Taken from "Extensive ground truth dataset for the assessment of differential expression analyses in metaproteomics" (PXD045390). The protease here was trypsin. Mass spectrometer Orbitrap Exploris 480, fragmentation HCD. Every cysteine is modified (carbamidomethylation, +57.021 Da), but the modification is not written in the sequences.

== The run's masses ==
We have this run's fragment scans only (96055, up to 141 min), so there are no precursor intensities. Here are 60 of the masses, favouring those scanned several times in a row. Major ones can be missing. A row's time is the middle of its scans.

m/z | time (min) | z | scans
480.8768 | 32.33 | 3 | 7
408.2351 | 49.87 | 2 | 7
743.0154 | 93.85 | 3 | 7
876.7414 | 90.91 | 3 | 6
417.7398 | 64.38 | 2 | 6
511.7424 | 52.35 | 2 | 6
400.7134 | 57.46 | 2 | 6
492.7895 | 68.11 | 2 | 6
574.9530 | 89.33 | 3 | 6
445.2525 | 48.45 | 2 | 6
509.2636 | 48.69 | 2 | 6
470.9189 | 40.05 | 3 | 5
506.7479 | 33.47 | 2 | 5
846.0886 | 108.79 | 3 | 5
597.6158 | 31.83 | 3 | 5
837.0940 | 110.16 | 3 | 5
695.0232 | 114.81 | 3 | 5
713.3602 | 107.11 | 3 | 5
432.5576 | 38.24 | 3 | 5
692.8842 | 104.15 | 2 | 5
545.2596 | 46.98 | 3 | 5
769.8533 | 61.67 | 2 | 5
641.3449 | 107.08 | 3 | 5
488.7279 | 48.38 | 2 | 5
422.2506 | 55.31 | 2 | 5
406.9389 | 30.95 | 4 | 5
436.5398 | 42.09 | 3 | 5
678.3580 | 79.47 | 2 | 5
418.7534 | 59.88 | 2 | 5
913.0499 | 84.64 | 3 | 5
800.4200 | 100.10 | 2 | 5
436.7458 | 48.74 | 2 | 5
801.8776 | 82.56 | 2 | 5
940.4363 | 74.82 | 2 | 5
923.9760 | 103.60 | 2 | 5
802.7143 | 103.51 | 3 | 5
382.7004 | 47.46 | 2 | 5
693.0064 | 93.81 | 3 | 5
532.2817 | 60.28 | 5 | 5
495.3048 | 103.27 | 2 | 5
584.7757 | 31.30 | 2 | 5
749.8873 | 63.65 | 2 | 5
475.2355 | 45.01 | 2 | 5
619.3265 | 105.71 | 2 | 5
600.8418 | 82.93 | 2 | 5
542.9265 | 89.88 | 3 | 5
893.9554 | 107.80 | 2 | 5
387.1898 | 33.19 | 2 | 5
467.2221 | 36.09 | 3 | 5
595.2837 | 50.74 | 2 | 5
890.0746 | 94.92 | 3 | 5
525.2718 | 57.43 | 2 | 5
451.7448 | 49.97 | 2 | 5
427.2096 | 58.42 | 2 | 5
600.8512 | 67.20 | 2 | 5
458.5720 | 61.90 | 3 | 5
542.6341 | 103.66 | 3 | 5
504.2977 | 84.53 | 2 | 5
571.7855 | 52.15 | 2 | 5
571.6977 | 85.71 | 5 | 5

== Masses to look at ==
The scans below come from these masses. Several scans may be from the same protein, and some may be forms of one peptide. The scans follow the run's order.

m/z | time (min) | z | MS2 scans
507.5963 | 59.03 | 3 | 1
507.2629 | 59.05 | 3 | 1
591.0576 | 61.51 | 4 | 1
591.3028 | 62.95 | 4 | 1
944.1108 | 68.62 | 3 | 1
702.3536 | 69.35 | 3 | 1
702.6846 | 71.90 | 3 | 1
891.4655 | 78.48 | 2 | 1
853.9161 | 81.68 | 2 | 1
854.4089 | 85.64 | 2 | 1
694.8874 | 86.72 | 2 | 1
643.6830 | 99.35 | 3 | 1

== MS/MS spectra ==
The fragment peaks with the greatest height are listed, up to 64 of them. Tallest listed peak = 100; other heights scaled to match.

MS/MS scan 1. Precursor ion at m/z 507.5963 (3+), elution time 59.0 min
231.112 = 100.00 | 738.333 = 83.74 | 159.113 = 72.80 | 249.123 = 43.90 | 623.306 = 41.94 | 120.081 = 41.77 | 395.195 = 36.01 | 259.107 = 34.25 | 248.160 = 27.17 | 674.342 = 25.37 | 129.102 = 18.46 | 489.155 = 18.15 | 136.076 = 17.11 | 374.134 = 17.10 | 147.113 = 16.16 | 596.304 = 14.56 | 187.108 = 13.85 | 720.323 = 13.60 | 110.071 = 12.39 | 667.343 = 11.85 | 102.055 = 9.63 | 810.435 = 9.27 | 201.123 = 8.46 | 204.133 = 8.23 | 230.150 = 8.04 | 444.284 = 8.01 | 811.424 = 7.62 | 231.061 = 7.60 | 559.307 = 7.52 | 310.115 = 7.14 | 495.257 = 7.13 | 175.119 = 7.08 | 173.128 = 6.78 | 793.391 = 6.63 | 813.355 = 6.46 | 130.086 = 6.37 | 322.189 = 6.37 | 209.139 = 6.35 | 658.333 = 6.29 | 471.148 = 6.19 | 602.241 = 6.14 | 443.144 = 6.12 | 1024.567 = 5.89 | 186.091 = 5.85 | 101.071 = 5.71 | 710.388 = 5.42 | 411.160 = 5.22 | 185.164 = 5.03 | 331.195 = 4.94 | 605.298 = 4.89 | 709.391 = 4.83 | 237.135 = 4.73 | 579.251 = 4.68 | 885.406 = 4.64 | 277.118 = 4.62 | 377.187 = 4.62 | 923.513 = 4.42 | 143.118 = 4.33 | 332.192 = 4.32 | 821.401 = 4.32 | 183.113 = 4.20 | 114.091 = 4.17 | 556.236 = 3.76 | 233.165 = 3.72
Top candidate: SVDGHTITLTYQGK with an M+1 precursor (near certain)
Source protein: Conserved hypothetical exported protein (RL4608, Q1MAE7, Rhizobium johnstonii)
Explained peaks: a2 = 159.113 | y1-H2O = 129.102 | imm(Y) = 136.076 | y1 = 147.113 | y5 = 596.304 | b2 = 187.108 | imm(H) = 110.071 | y12^2 = 667.343 | y7 = 810.435 | y2 = 204.133 | internal-DGH = 310.115 | y4 = 495.257 | b8-H2O = 793.391 | y1-NH3 = 130.086 | y12-H2O^2 = 658.333 | y9 = 1024.567 | imm(Q) = 101.071 | y6 13C = 710.388 | internal-DGHT = 411.160 | y6 = 709.391 | b6-H2O = 579.251 | y8 = 923.513 | y3 = 332.192

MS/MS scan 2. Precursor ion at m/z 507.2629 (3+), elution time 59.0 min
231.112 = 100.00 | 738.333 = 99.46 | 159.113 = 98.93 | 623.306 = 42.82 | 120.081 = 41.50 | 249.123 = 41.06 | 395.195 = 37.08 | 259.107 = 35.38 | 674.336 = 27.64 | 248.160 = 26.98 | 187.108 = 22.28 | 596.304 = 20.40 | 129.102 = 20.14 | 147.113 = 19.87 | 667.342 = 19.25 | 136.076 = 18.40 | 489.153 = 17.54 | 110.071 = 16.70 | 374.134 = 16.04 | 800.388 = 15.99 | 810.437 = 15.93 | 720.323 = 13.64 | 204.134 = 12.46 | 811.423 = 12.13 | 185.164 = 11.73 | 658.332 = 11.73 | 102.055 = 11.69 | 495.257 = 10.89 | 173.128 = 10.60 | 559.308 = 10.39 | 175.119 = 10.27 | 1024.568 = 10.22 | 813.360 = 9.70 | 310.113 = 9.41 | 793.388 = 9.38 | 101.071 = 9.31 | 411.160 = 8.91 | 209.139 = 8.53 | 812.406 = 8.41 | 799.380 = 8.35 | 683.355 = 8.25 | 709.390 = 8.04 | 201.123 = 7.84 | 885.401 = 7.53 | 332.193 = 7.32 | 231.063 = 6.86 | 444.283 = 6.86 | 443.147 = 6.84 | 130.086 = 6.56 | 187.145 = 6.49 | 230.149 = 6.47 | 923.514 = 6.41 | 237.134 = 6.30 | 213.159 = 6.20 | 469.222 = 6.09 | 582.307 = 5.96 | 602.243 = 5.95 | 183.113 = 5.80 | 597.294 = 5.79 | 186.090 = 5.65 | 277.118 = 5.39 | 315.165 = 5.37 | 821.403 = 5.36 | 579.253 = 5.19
Top candidate: SVDGHTITLTYQGK (near certain)
Source protein: Conserved hypothetical exported protein (RL4608, Q1MAE7, Rhizobium johnstonii)
Explained peaks: a2 = 159.113 | b2 = 187.108 | y5 = 596.304 | y1-H2O = 129.102 | y1 = 147.113 | y12^2 = 667.342 | imm(Y) = 136.076 | imm(H) = 110.071 | y7 = 810.437 | y2 = 204.134 | y12-H2O^2 = 658.332 | y4 = 495.257 | y9 = 1024.568 | internal-DGH = 310.113 | b8-H2O = 793.388 | imm(Q) = 101.071 | internal-DGHT = 411.160 | y6 = 709.390 | y3 = 332.193 | y1-NH3 = 130.086 | y8 = 923.514 | y3-NH3 = 315.165 | b6-H2O = 579.253
Probably mixed in: EFDDLM[Oxidation]TK/2 at m/z 507.73, with y2 = 248.160 | b2 = 277.118 | y3 = 395.195 | y5 = 623.306 | y6 = 738.333 | y7 = 885.401

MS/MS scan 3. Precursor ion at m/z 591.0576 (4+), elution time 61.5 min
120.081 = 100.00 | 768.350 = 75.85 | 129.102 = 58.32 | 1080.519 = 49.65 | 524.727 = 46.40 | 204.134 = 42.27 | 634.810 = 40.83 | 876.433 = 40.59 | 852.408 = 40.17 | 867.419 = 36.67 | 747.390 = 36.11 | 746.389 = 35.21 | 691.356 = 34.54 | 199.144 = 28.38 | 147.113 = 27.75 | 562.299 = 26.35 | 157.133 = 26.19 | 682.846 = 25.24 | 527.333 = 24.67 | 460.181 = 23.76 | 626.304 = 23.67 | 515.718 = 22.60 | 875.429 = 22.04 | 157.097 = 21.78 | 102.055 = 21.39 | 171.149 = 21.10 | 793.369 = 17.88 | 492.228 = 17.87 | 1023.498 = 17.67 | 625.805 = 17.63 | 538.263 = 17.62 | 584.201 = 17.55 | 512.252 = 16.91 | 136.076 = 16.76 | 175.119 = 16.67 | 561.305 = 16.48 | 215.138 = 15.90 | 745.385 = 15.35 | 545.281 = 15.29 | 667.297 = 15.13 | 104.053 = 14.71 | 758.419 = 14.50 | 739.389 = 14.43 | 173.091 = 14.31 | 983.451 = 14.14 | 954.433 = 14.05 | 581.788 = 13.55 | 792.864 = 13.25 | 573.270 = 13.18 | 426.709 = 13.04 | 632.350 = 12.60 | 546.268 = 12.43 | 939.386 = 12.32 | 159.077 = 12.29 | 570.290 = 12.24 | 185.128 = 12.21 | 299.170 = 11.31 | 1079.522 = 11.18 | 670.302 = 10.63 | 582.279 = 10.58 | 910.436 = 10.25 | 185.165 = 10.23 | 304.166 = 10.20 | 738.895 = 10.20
Top candidate: QKIERDPSNAEILVTENGGYK (very likely)
Source protein: Two-component response regulator transcriptional regulatory protein (RL4559, Q1MAJ5, Rhizobium johnstonii)
Explained peaks: b2-H2O^2 = 120.081 | y7 = 768.350 | y1-H2O = 129.102 | b11^2 = 634.810 | y8 = 867.419 | b12^2 = 691.356 | y1 = 147.113 | b12-NH3^2 = 682.846 | b11-NH3^2 = 626.304 | imm(E) = 102.055 | b11-H2O^2 = 625.805 | y5 = 538.263 | imm(Y) = 136.076 | y6 = 667.297 | b13-NH3^2 = 739.389 | b10^2 = 570.290 | b13-H2O^2 = 738.895

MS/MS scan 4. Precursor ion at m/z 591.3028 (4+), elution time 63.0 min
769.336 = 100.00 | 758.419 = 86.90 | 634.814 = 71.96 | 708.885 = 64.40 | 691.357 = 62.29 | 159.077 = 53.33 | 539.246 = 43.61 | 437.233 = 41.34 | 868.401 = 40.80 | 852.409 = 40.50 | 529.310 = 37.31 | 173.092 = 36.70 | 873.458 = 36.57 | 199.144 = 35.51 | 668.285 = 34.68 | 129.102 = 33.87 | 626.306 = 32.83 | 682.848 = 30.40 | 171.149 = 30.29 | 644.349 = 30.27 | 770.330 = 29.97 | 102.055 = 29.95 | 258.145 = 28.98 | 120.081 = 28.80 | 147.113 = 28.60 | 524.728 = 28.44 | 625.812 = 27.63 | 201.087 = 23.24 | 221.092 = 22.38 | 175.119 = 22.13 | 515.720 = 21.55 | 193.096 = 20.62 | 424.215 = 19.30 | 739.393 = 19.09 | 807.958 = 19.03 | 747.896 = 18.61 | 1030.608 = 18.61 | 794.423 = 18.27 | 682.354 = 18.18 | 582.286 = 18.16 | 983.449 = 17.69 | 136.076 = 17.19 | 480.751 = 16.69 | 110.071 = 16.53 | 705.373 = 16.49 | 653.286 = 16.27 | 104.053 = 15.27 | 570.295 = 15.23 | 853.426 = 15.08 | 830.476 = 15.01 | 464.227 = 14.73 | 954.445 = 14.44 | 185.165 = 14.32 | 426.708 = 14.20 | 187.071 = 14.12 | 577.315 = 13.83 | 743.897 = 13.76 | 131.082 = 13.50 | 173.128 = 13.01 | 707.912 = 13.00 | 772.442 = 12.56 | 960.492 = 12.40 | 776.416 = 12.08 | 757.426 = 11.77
Against scan 3, the neutral mass is about 0.98 Da heavier. Recurring here: scan 3's b10^2, b11^2, b12^2 and y1. Shifted by that mass: that scan's y5 to 539.246, y6 to 668.285, y7 to 769.336, y8 to 868.401.
Top candidate: QKIERDPSNAEILVTEN[Deamidated]GGYK (very likely)
Source protein: Two-component response regulator transcriptional regulatory protein (RL4559, Q1MAJ5, Rhizobium johnstonii)
Explained peaks: y7 = 769.336 | b11^2 = 634.814 | b12^2 = 691.357 | y5 = 539.246 | y8 = 868.401 | y6 = 668.285 | y1-H2O = 129.102 | b11-NH3^2 = 626.306 | b12-NH3^2 = 682.848 | imm(E) = 102.055 | b2-H2O^2 = 120.081 | y1 = 147.113 | b11-H2O^2 = 625.812 | y4 = 424.215 | b13-NH3^2 = 739.393 | b13^2 = 747.896 | b12-H2O^2 = 682.354 | imm(Y) = 136.076 | b10^2 = 570.295

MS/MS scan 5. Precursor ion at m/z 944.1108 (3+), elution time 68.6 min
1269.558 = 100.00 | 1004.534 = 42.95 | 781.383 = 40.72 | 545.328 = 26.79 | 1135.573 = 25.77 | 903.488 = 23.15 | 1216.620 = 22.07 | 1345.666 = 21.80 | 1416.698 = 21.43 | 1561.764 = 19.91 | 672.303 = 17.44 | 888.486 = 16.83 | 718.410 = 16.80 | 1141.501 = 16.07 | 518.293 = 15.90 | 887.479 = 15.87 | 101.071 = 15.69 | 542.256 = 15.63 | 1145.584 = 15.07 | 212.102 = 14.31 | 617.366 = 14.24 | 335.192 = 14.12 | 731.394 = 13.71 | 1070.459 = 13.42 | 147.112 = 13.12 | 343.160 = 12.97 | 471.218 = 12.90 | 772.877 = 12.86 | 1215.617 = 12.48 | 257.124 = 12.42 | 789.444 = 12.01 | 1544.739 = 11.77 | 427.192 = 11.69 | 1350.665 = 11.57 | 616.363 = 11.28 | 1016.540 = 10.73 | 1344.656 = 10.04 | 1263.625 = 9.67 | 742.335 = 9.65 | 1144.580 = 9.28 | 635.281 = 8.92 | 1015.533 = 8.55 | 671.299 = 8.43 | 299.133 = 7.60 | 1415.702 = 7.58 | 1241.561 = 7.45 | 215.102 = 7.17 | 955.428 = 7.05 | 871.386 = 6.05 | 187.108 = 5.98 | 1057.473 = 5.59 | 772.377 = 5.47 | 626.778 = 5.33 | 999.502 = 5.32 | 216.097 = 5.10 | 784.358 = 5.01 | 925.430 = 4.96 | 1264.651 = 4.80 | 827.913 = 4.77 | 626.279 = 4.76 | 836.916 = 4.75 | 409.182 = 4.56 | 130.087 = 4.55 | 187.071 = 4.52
Top candidate: GTGEGNRPWDAQPNSQMTNATVSNAVK (near certain)
Source protein: Conserved hypothetical exported protein (RL4608, Q1MAE7, Rhizobium johnstonii)
Explained peaks: b12 = 1269.558 | y10 = 1004.534 | y15^2 = 781.383 | y11 = 1135.573 | y9 = 903.488 | y15 = 1561.764 | b7 = 672.303 | y7 = 718.410 | b11 = 1141.501 | y5 = 518.293 | imm(Q) = 101.071 | internal-PN = 212.102 | y6 = 617.366 | b10 = 1070.459 | y1 = 147.112 | y15-NH3^2 = 772.877 | y8 = 789.444 | y15-NH3 = 1544.739 | internal-QPNS = 427.192 | y13 = 1350.665 | y12 = 1263.625 | b12^2 = 635.281 | internal-PNS = 299.133 | a12 = 1241.561 | b9 = 955.428 | internal-VS = 187.108 | y15-H2O^2 = 772.377 | b12-H2O^2 13C = 626.778 | b3 = 216.097 | b12-H2O^2 = 626.279 | y1-NH3 = 130.087 | internal-GE = 187.071
Probably mixed in: DVQQAEAEQGVDAPISTK/2 at m/z 943.46, with b2 = 215.102 | y3 = 335.192 | b3 = 343.160 | b4 = 471.218 | b5 = 542.256 | y5 = 545.328 | y6 = 616.363 | b6 = 671.299 | y7 = 731.394 | b7 = 742.335 | y9 = 887.479 | y10 = 1015.533 | y11 = 1144.580 | y12 = 1215.617 | y13 = 1344.656 | y14 = 1415.702

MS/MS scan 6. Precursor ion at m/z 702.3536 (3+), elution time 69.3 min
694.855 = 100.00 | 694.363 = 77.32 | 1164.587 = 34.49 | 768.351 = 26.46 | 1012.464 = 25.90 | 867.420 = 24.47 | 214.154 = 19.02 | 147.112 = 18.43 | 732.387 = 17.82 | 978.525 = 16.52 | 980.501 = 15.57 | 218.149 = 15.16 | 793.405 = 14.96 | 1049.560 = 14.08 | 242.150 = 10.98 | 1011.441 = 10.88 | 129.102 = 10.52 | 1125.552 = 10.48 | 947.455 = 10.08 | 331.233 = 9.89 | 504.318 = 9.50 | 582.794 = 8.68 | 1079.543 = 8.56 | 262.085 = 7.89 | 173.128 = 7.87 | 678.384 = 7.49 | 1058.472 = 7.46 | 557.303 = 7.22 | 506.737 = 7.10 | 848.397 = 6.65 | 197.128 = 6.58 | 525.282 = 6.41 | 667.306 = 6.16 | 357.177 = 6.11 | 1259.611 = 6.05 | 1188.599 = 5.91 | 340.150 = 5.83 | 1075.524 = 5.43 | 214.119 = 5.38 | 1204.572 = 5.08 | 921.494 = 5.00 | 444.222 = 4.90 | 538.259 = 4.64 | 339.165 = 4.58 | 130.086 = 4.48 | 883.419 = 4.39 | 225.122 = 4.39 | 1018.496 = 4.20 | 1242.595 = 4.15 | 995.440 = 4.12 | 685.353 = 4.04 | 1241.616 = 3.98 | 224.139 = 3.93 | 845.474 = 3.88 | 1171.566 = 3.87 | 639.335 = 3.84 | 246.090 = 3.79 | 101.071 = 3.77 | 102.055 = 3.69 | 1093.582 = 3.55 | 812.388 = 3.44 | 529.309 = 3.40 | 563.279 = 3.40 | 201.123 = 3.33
Relative to scan 3, the neutral mass is about 256.16 Da lighter. Recurring here: that scan's y1, y5, y6, y7 and y8. Shifted by that mass, divided by the ion's charge: that scan's b11^2 to 506.737 (b9^2 here), b12^2 to 563.279 (b10^2 here).
Top candidate: IERDPSNAEILVTENGGYK (near certain)
Source protein: Two-component response regulator transcriptional regulatory protein (RL4559, Q1MAJ5, Rhizobium johnstonii)
Explained peaks: y7 = 768.351 | b9 = 1012.464 | y8 = 867.420 | y1 = 147.112 | y9 = 980.501 | y1-H2O = 129.102 | b10 = 1125.552 | b9^2 = 506.737 | y6 = 667.306 | y5 = 538.259 | y1-NH3 = 130.086 | b8 = 883.419 | b2-H2O = 225.122 | b9-NH3 = 995.440 | imm(E) = 102.055 | y10 = 1093.582 | b7 = 812.388 | b10^2 = 563.279

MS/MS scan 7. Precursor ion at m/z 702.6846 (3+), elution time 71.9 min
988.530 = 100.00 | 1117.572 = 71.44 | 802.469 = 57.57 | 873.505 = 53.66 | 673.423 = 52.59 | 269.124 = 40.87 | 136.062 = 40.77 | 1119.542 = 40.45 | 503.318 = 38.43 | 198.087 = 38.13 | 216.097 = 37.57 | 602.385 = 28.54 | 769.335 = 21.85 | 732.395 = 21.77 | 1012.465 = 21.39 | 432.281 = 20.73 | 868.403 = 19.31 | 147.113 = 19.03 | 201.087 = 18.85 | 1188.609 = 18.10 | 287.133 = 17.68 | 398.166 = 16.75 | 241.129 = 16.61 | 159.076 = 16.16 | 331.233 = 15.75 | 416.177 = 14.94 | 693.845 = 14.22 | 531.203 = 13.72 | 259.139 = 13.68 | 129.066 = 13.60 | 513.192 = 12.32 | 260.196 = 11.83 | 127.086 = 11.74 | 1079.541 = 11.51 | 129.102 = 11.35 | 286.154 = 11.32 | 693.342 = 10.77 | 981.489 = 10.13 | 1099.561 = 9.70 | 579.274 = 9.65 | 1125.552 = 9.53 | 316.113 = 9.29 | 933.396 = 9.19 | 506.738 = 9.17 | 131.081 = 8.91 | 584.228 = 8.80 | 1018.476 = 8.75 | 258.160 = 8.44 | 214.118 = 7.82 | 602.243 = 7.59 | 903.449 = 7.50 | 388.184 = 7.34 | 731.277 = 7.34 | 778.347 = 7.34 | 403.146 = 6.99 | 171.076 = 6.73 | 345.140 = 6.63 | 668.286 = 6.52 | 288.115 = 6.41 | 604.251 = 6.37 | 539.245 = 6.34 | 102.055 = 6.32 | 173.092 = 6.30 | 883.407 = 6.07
Against scan 6, the neutral mass is about 0.99 Da heavier. Recurring here: scan 6's b9, b9^2, b10 and y1. Shifted by that mass: scan 6's y5 to 539.245, y6 to 668.286, y7 to 769.335, y8 to 868.403, y9 to 981.489.
Top candidate: IERDPSNAEILVTEN[Deamidated]GGYK (very likely)
Source protein: Two-component response regulator transcriptional regulatory protein (RL4559, Q1MAJ5, Rhizobium johnstonii)
Explained peaks: y7 = 769.335 | b9 = 1012.465 | y8 = 868.403 | y1 = 147.113 | y1-H2O = 129.102 | y9 = 981.489 | b10 = 1125.552 | b9^2 = 506.738 | y6 = 668.286 | y5 = 539.245 | imm(E) = 102.055

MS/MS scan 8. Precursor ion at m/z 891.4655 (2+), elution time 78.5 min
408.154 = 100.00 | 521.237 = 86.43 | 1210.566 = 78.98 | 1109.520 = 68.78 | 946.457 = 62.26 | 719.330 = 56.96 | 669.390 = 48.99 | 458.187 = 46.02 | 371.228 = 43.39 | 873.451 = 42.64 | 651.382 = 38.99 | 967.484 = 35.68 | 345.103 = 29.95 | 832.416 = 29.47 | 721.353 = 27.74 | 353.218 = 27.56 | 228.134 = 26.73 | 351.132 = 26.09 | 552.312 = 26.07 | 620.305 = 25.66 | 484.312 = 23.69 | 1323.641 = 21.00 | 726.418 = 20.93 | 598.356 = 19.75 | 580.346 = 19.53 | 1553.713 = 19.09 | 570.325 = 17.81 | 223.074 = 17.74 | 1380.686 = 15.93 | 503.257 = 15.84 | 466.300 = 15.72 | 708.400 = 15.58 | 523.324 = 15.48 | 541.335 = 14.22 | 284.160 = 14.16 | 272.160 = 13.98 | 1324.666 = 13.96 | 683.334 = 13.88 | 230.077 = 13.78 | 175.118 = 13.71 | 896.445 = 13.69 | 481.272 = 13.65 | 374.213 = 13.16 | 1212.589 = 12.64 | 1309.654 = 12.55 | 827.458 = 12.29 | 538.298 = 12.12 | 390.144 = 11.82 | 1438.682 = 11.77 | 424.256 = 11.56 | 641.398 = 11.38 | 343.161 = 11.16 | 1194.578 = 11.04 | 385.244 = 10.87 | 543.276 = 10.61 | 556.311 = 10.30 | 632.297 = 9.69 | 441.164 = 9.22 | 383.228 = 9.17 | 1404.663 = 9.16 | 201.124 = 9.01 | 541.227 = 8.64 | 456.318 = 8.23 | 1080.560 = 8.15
Top candidate: unassigned
Seems to contain ions of: INDDLTYNLSEEQAR/2 at m/z 890.91, with y1 = 175.118 | b2 = 228.134 | b3 = 343.161 | y3 = 374.213 | b4 = 458.187 | y4 = 503.257 | y5 = 632.297 | y6 = 719.330 | y7 = 832.416 | y8 = 946.457 | y9 = 1109.520 | y10 = 1210.566 | y12 = 1438.682 | y13 = 1553.713

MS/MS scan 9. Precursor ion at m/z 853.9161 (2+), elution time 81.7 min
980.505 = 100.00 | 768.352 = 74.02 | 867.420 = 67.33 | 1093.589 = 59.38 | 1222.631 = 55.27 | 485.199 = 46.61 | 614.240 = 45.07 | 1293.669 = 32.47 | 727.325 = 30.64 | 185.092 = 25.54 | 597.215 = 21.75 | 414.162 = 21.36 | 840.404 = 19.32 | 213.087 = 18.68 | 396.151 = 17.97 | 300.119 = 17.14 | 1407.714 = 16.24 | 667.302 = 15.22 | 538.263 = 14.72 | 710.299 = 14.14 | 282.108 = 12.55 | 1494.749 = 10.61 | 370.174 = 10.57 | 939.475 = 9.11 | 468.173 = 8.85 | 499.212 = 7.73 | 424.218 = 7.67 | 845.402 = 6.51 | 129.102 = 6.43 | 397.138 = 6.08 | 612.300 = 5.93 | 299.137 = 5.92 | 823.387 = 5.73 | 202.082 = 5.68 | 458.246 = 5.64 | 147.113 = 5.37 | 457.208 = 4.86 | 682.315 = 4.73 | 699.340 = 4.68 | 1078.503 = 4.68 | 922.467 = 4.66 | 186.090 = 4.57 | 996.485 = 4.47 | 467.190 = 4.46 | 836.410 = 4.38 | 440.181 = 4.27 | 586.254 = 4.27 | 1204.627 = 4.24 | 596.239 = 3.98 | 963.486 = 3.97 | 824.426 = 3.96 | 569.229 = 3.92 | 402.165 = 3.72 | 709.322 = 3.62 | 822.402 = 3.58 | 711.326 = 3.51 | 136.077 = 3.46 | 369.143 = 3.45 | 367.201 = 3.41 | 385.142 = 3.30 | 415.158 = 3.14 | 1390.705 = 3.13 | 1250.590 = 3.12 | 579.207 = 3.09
Compared with scan 6, the neutral mass is about 398.22 Da lighter. Recurring here: scan 6's y1, y5, y6, y7, y8, y9 and y10. Shifted by that mass: that scan's b7 to 414.162 (b4 here), b8 to 485.199 (b5 here), b9 to 614.240 (b6 here), b10 to 727.325 (b7 here).
Top candidate: DPSNAEILVTENGGYK (near certain)
Source protein: Two-component response regulator transcriptional regulatory protein (RL4559, Q1MAJ5, Rhizobium johnstonii)
Explained peaks: y9 = 980.505 | y7 = 768.352 | y8 = 867.420 | y10 = 1093.589 | y11 = 1222.631 | b5 = 485.199 | b6 = 614.240 | y12 = 1293.669 | b7 = 727.325 | a2 = 185.092 | b6-NH3 = 597.215 | b4 = 414.162 | b8 = 840.404 | b2 = 213.087 | b4-H2O = 396.151 | b3 = 300.119 | y13 = 1407.714 | y6 = 667.302 | y5 = 538.263 | b7-NH3 = 710.299 | b3-H2O = 282.108 | y14 = 1494.749 | internal-PSNA = 370.174 | b9 = 939.475 | b5-NH3 = 468.173 | internal-PSNAE = 499.212 | y4 = 424.218 | precursor-NH3^2 = 845.402 | y1-H2O = 129.102 | b4-NH3 = 397.138 | internal-PSNAEI = 612.300 | internal-PSN = 299.137 | b8-NH3 = 823.387 | internal-SN = 202.082 | y1 = 147.113 | b5-H2O = 467.190 | y11-H2O = 1204.627 | y9-NH3 = 963.486 | internal-SNAE = 402.165 | b7-H2O = 709.322 | b8-H2O = 822.402 | imm(Y) = 136.077 | y3 = 367.201

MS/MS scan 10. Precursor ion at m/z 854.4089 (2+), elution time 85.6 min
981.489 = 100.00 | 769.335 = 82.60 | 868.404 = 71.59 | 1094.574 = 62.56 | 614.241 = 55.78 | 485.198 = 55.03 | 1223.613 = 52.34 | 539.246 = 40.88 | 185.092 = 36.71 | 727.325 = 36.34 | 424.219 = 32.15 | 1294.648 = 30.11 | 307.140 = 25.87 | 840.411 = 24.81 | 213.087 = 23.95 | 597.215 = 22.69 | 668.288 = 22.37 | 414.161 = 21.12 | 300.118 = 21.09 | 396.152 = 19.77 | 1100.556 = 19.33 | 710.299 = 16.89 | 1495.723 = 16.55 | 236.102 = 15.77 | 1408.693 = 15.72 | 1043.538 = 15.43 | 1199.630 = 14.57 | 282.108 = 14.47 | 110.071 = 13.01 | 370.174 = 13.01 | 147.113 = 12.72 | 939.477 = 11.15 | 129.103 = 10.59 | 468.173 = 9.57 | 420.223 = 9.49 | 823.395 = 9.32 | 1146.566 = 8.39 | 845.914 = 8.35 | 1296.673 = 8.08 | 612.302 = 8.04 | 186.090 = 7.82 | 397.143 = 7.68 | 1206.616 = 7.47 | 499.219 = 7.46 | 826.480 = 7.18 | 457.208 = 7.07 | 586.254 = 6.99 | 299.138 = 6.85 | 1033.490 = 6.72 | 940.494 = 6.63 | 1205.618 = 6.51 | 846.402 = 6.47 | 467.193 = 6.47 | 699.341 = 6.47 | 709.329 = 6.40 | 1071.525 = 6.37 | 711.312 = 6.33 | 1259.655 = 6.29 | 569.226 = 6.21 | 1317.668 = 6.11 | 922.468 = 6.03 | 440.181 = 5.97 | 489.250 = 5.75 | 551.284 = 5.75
Compared with scan 9, this peptide measures about 0.99 Da heavier. Shared peaks include that scan's b4, b5, b6, b7, b8, b9, y1 and y4. Shifted by that mass: scan 9's y5 to 539.246, y6 to 668.288, y7 to 769.335, y8 to 868.404, y9 to 981.489.
Top candidate: DPSNAEILVTEN[Deamidated]GGYK (near certain)
Source protein: Two-component response regulator transcriptional regulatory protein (RL4559, Q1MAJ5, Rhizobium johnstonii)
Explained peaks: y9 = 981.489 | y7 = 769.335 | y8 = 868.404 | y10 = 1094.574 | b6 = 614.241 | b5 = 485.198 | y11 = 1223.613 | y5 = 539.246 | a2 = 185.092 | b7 = 727.325 | y4 = 424.219 | y12 = 1294.648 | b8 = 840.411 | b2 = 213.087 | b6-NH3 = 597.215 | y6 = 668.288 | b4 = 414.161 | b3 = 300.118 | b4-H2O = 396.152 | b7-NH3 = 710.299 | y14 = 1495.723 | y13 = 1408.693 | b3-H2O = 282.108 | internal-PSNA = 370.174 | y1 = 147.113 | b9 = 939.477 | y1-H2O = 129.103 | b5-NH3 = 468.173 | internal-PSNAEI = 612.302 | b5-H2O = 467.193

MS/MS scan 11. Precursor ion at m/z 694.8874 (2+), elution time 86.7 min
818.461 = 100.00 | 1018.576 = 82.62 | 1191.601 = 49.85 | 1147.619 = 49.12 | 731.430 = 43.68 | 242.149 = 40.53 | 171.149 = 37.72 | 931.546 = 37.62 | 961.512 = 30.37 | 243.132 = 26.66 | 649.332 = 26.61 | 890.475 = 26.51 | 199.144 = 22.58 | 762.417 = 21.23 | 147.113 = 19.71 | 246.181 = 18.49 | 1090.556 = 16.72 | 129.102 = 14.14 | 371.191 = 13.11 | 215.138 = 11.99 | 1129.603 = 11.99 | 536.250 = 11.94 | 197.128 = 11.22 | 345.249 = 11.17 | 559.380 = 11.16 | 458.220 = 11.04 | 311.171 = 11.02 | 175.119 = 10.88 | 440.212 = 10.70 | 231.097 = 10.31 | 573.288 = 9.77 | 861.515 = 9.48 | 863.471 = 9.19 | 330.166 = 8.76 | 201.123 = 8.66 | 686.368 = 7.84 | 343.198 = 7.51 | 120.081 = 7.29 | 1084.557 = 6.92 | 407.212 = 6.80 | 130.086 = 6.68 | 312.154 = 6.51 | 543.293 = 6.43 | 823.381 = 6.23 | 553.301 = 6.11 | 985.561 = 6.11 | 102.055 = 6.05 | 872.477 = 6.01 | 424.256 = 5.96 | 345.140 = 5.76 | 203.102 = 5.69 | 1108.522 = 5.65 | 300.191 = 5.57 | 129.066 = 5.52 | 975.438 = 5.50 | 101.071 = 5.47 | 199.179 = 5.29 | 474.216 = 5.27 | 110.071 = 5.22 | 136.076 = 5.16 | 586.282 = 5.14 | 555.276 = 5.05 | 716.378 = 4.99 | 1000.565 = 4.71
Top candidate: GAIESLSGDTLVVK (near certain)
Source protein: Conserved hypothetical exported protein (RL4608, Q1MAE7, Rhizobium johnstonii)
Explained peaks: y8 = 818.461 | y10 = 1018.576 | y11 = 1147.619 | y7 = 731.430 | b3 = 242.149 | y9 = 931.546 | internal-IE = 243.132 | y1 = 147.113 | y2 = 246.181 | y1-H2O = 129.102 | b4 = 371.191 | internal-TL = 215.138 | y11-H2O = 1129.603 | internal-TL-H2O = 197.128 | y3 = 345.249 | y5 = 559.380 | b5 = 458.220 | b5-H2O = 440.212 | internal-IES = 330.166 | internal-SL = 201.123 | precursor-NH3^2 = 686.368 | a4 = 343.198 | y1-NH3 = 130.086 | internal-IES-H2O = 312.154 | b6-H2O = 553.301 | imm(E) = 102.055 | b2 = 129.066 | a2 = 101.071 | y10-H2O = 1000.565
Probably mixed in: VVTEAQIIETMR/2 at m/z 695.37, with y1 = 175.119 | b2 = 199.144 | b3 = 300.191 | y4 = 536.250 | y5 = 649.332 | y6 = 762.417 | y7 = 890.475 | y8 = 961.512 | y9 = 1090.556 | y10 = 1191.601

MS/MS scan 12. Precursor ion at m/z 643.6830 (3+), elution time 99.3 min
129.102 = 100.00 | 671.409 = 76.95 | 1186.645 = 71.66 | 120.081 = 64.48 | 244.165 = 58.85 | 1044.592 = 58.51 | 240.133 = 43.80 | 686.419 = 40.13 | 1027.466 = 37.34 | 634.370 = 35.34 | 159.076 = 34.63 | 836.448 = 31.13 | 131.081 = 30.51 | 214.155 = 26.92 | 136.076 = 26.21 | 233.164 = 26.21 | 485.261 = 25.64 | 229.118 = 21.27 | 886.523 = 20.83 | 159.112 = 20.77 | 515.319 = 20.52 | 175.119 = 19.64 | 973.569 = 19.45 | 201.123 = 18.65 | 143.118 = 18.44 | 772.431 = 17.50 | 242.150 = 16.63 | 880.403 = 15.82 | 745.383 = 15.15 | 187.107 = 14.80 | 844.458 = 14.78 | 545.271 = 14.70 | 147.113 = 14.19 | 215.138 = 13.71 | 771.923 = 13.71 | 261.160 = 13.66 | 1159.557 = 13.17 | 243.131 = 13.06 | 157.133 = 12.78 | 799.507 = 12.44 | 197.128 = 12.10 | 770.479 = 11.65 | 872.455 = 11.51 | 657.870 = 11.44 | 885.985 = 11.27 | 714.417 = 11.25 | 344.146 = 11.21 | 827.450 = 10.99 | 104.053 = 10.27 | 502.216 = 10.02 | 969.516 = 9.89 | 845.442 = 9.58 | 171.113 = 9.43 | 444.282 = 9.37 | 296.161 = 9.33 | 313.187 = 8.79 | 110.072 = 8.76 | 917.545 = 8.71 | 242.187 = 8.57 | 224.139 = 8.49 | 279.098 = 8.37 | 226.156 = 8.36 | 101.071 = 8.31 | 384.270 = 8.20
Top candidate: ASVEDIKPGDFVGVASLPK (near certain)
Source protein: Conserved hypothetical exported protein (RL4608, Q1MAE7, Rhizobium johnstonii)
Explained peaks: y1-H2O = 129.102 | y7 = 671.409 | y12 = 1186.645 | imm(F) = 120.081 | y2 = 244.165 | b3-H2O = 240.133 | b2 = 159.076 | y16^2 = 836.448 | a2 = 131.081 | y5 = 515.319 | y15^2 13C = 772.431 | y1 = 147.113 | y15^2 = 771.923 | b11 = 1159.557 | y8 = 770.479 | y13^2 = 657.870 | y17^2 = 885.985 | y14^2 = 714.417 | internal-VED = 344.146 | y16-H2O^2 = 827.450 | b5 = 502.216 | y4 = 444.282 | y9 = 917.545 | y2-H2O = 226.156
Probably mixed in: QLASSLGVELLR/2 at m/z 643.38, with y1 = 175.119 | b2 = 242.150 | b3 = 313.187 | y6 = 686.419 | y7 = 799.507 | y9 = 973.569

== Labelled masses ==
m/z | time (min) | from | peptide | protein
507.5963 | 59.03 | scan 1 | SVDGHTITLTYQGK with an M+1 precursor | Conserved hypothetical exported protein (Q1MAE7)
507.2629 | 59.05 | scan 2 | SVDGHTITLTYQGK | Conserved hypothetical exported protein (Q1MAE7)
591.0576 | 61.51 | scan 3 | QKIERDPSNAEILVTENGGYK | Two-component response regulator transcriptional regulatory protein (Q1MAJ5)
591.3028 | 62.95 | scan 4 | QKIERDPSNAEILVTEN[Deamidated]GGYK | Two-component response regulator transcriptional regulatory protein (Q1MAJ5)
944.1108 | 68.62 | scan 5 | GTGEGNRPWDAQPNSQMTNATVSNAVK | Conserved hypothetical exported protein (Q1MAE7)
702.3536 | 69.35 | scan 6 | IERDPSNAEILVTENGGYK | Two-component response regulator transcriptional regulatory protein (Q1MAJ5)
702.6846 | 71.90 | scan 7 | IERDPSNAEILVTEN[Deamidated]GGYK | Two-component response regulator transcriptional regulatory protein (Q1MAJ5)
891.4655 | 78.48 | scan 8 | unassigned | -
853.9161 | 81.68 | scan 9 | DPSNAEILVTENGGYK | Two-component response regulator transcriptional regulatory protein (Q1MAJ5)
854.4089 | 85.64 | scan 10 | DPSNAEILVTEN[Deamidated]GGYK | Two-component response regulator transcriptional regulatory protein (Q1MAJ5)
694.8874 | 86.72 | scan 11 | GAIESLSGDTLVVK | Conserved hypothetical exported protein (Q1MAE7)
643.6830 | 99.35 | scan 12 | ASVEDIKPGDFVGVASLPK | Conserved hypothetical exported protein (Q1MAE7)

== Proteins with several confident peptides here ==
- Scans 1, 2, 5, 11 and 12: 4 peptides of Conserved hypothetical exported protein (RL4608, Q1MAE7, Rhizobium johnstonii). These scans cover residues 50-63, 86-104 and 123-163 of its 220 residues.
- Scans 3, 4, 6, 7, 9 and 10: 3 peptides of Two-component response regulator transcriptional regulatory protein (RL4559, Q1MAJ5, Rhizobium johnstonii). These scans cover residues 204-224 of its 227 residues.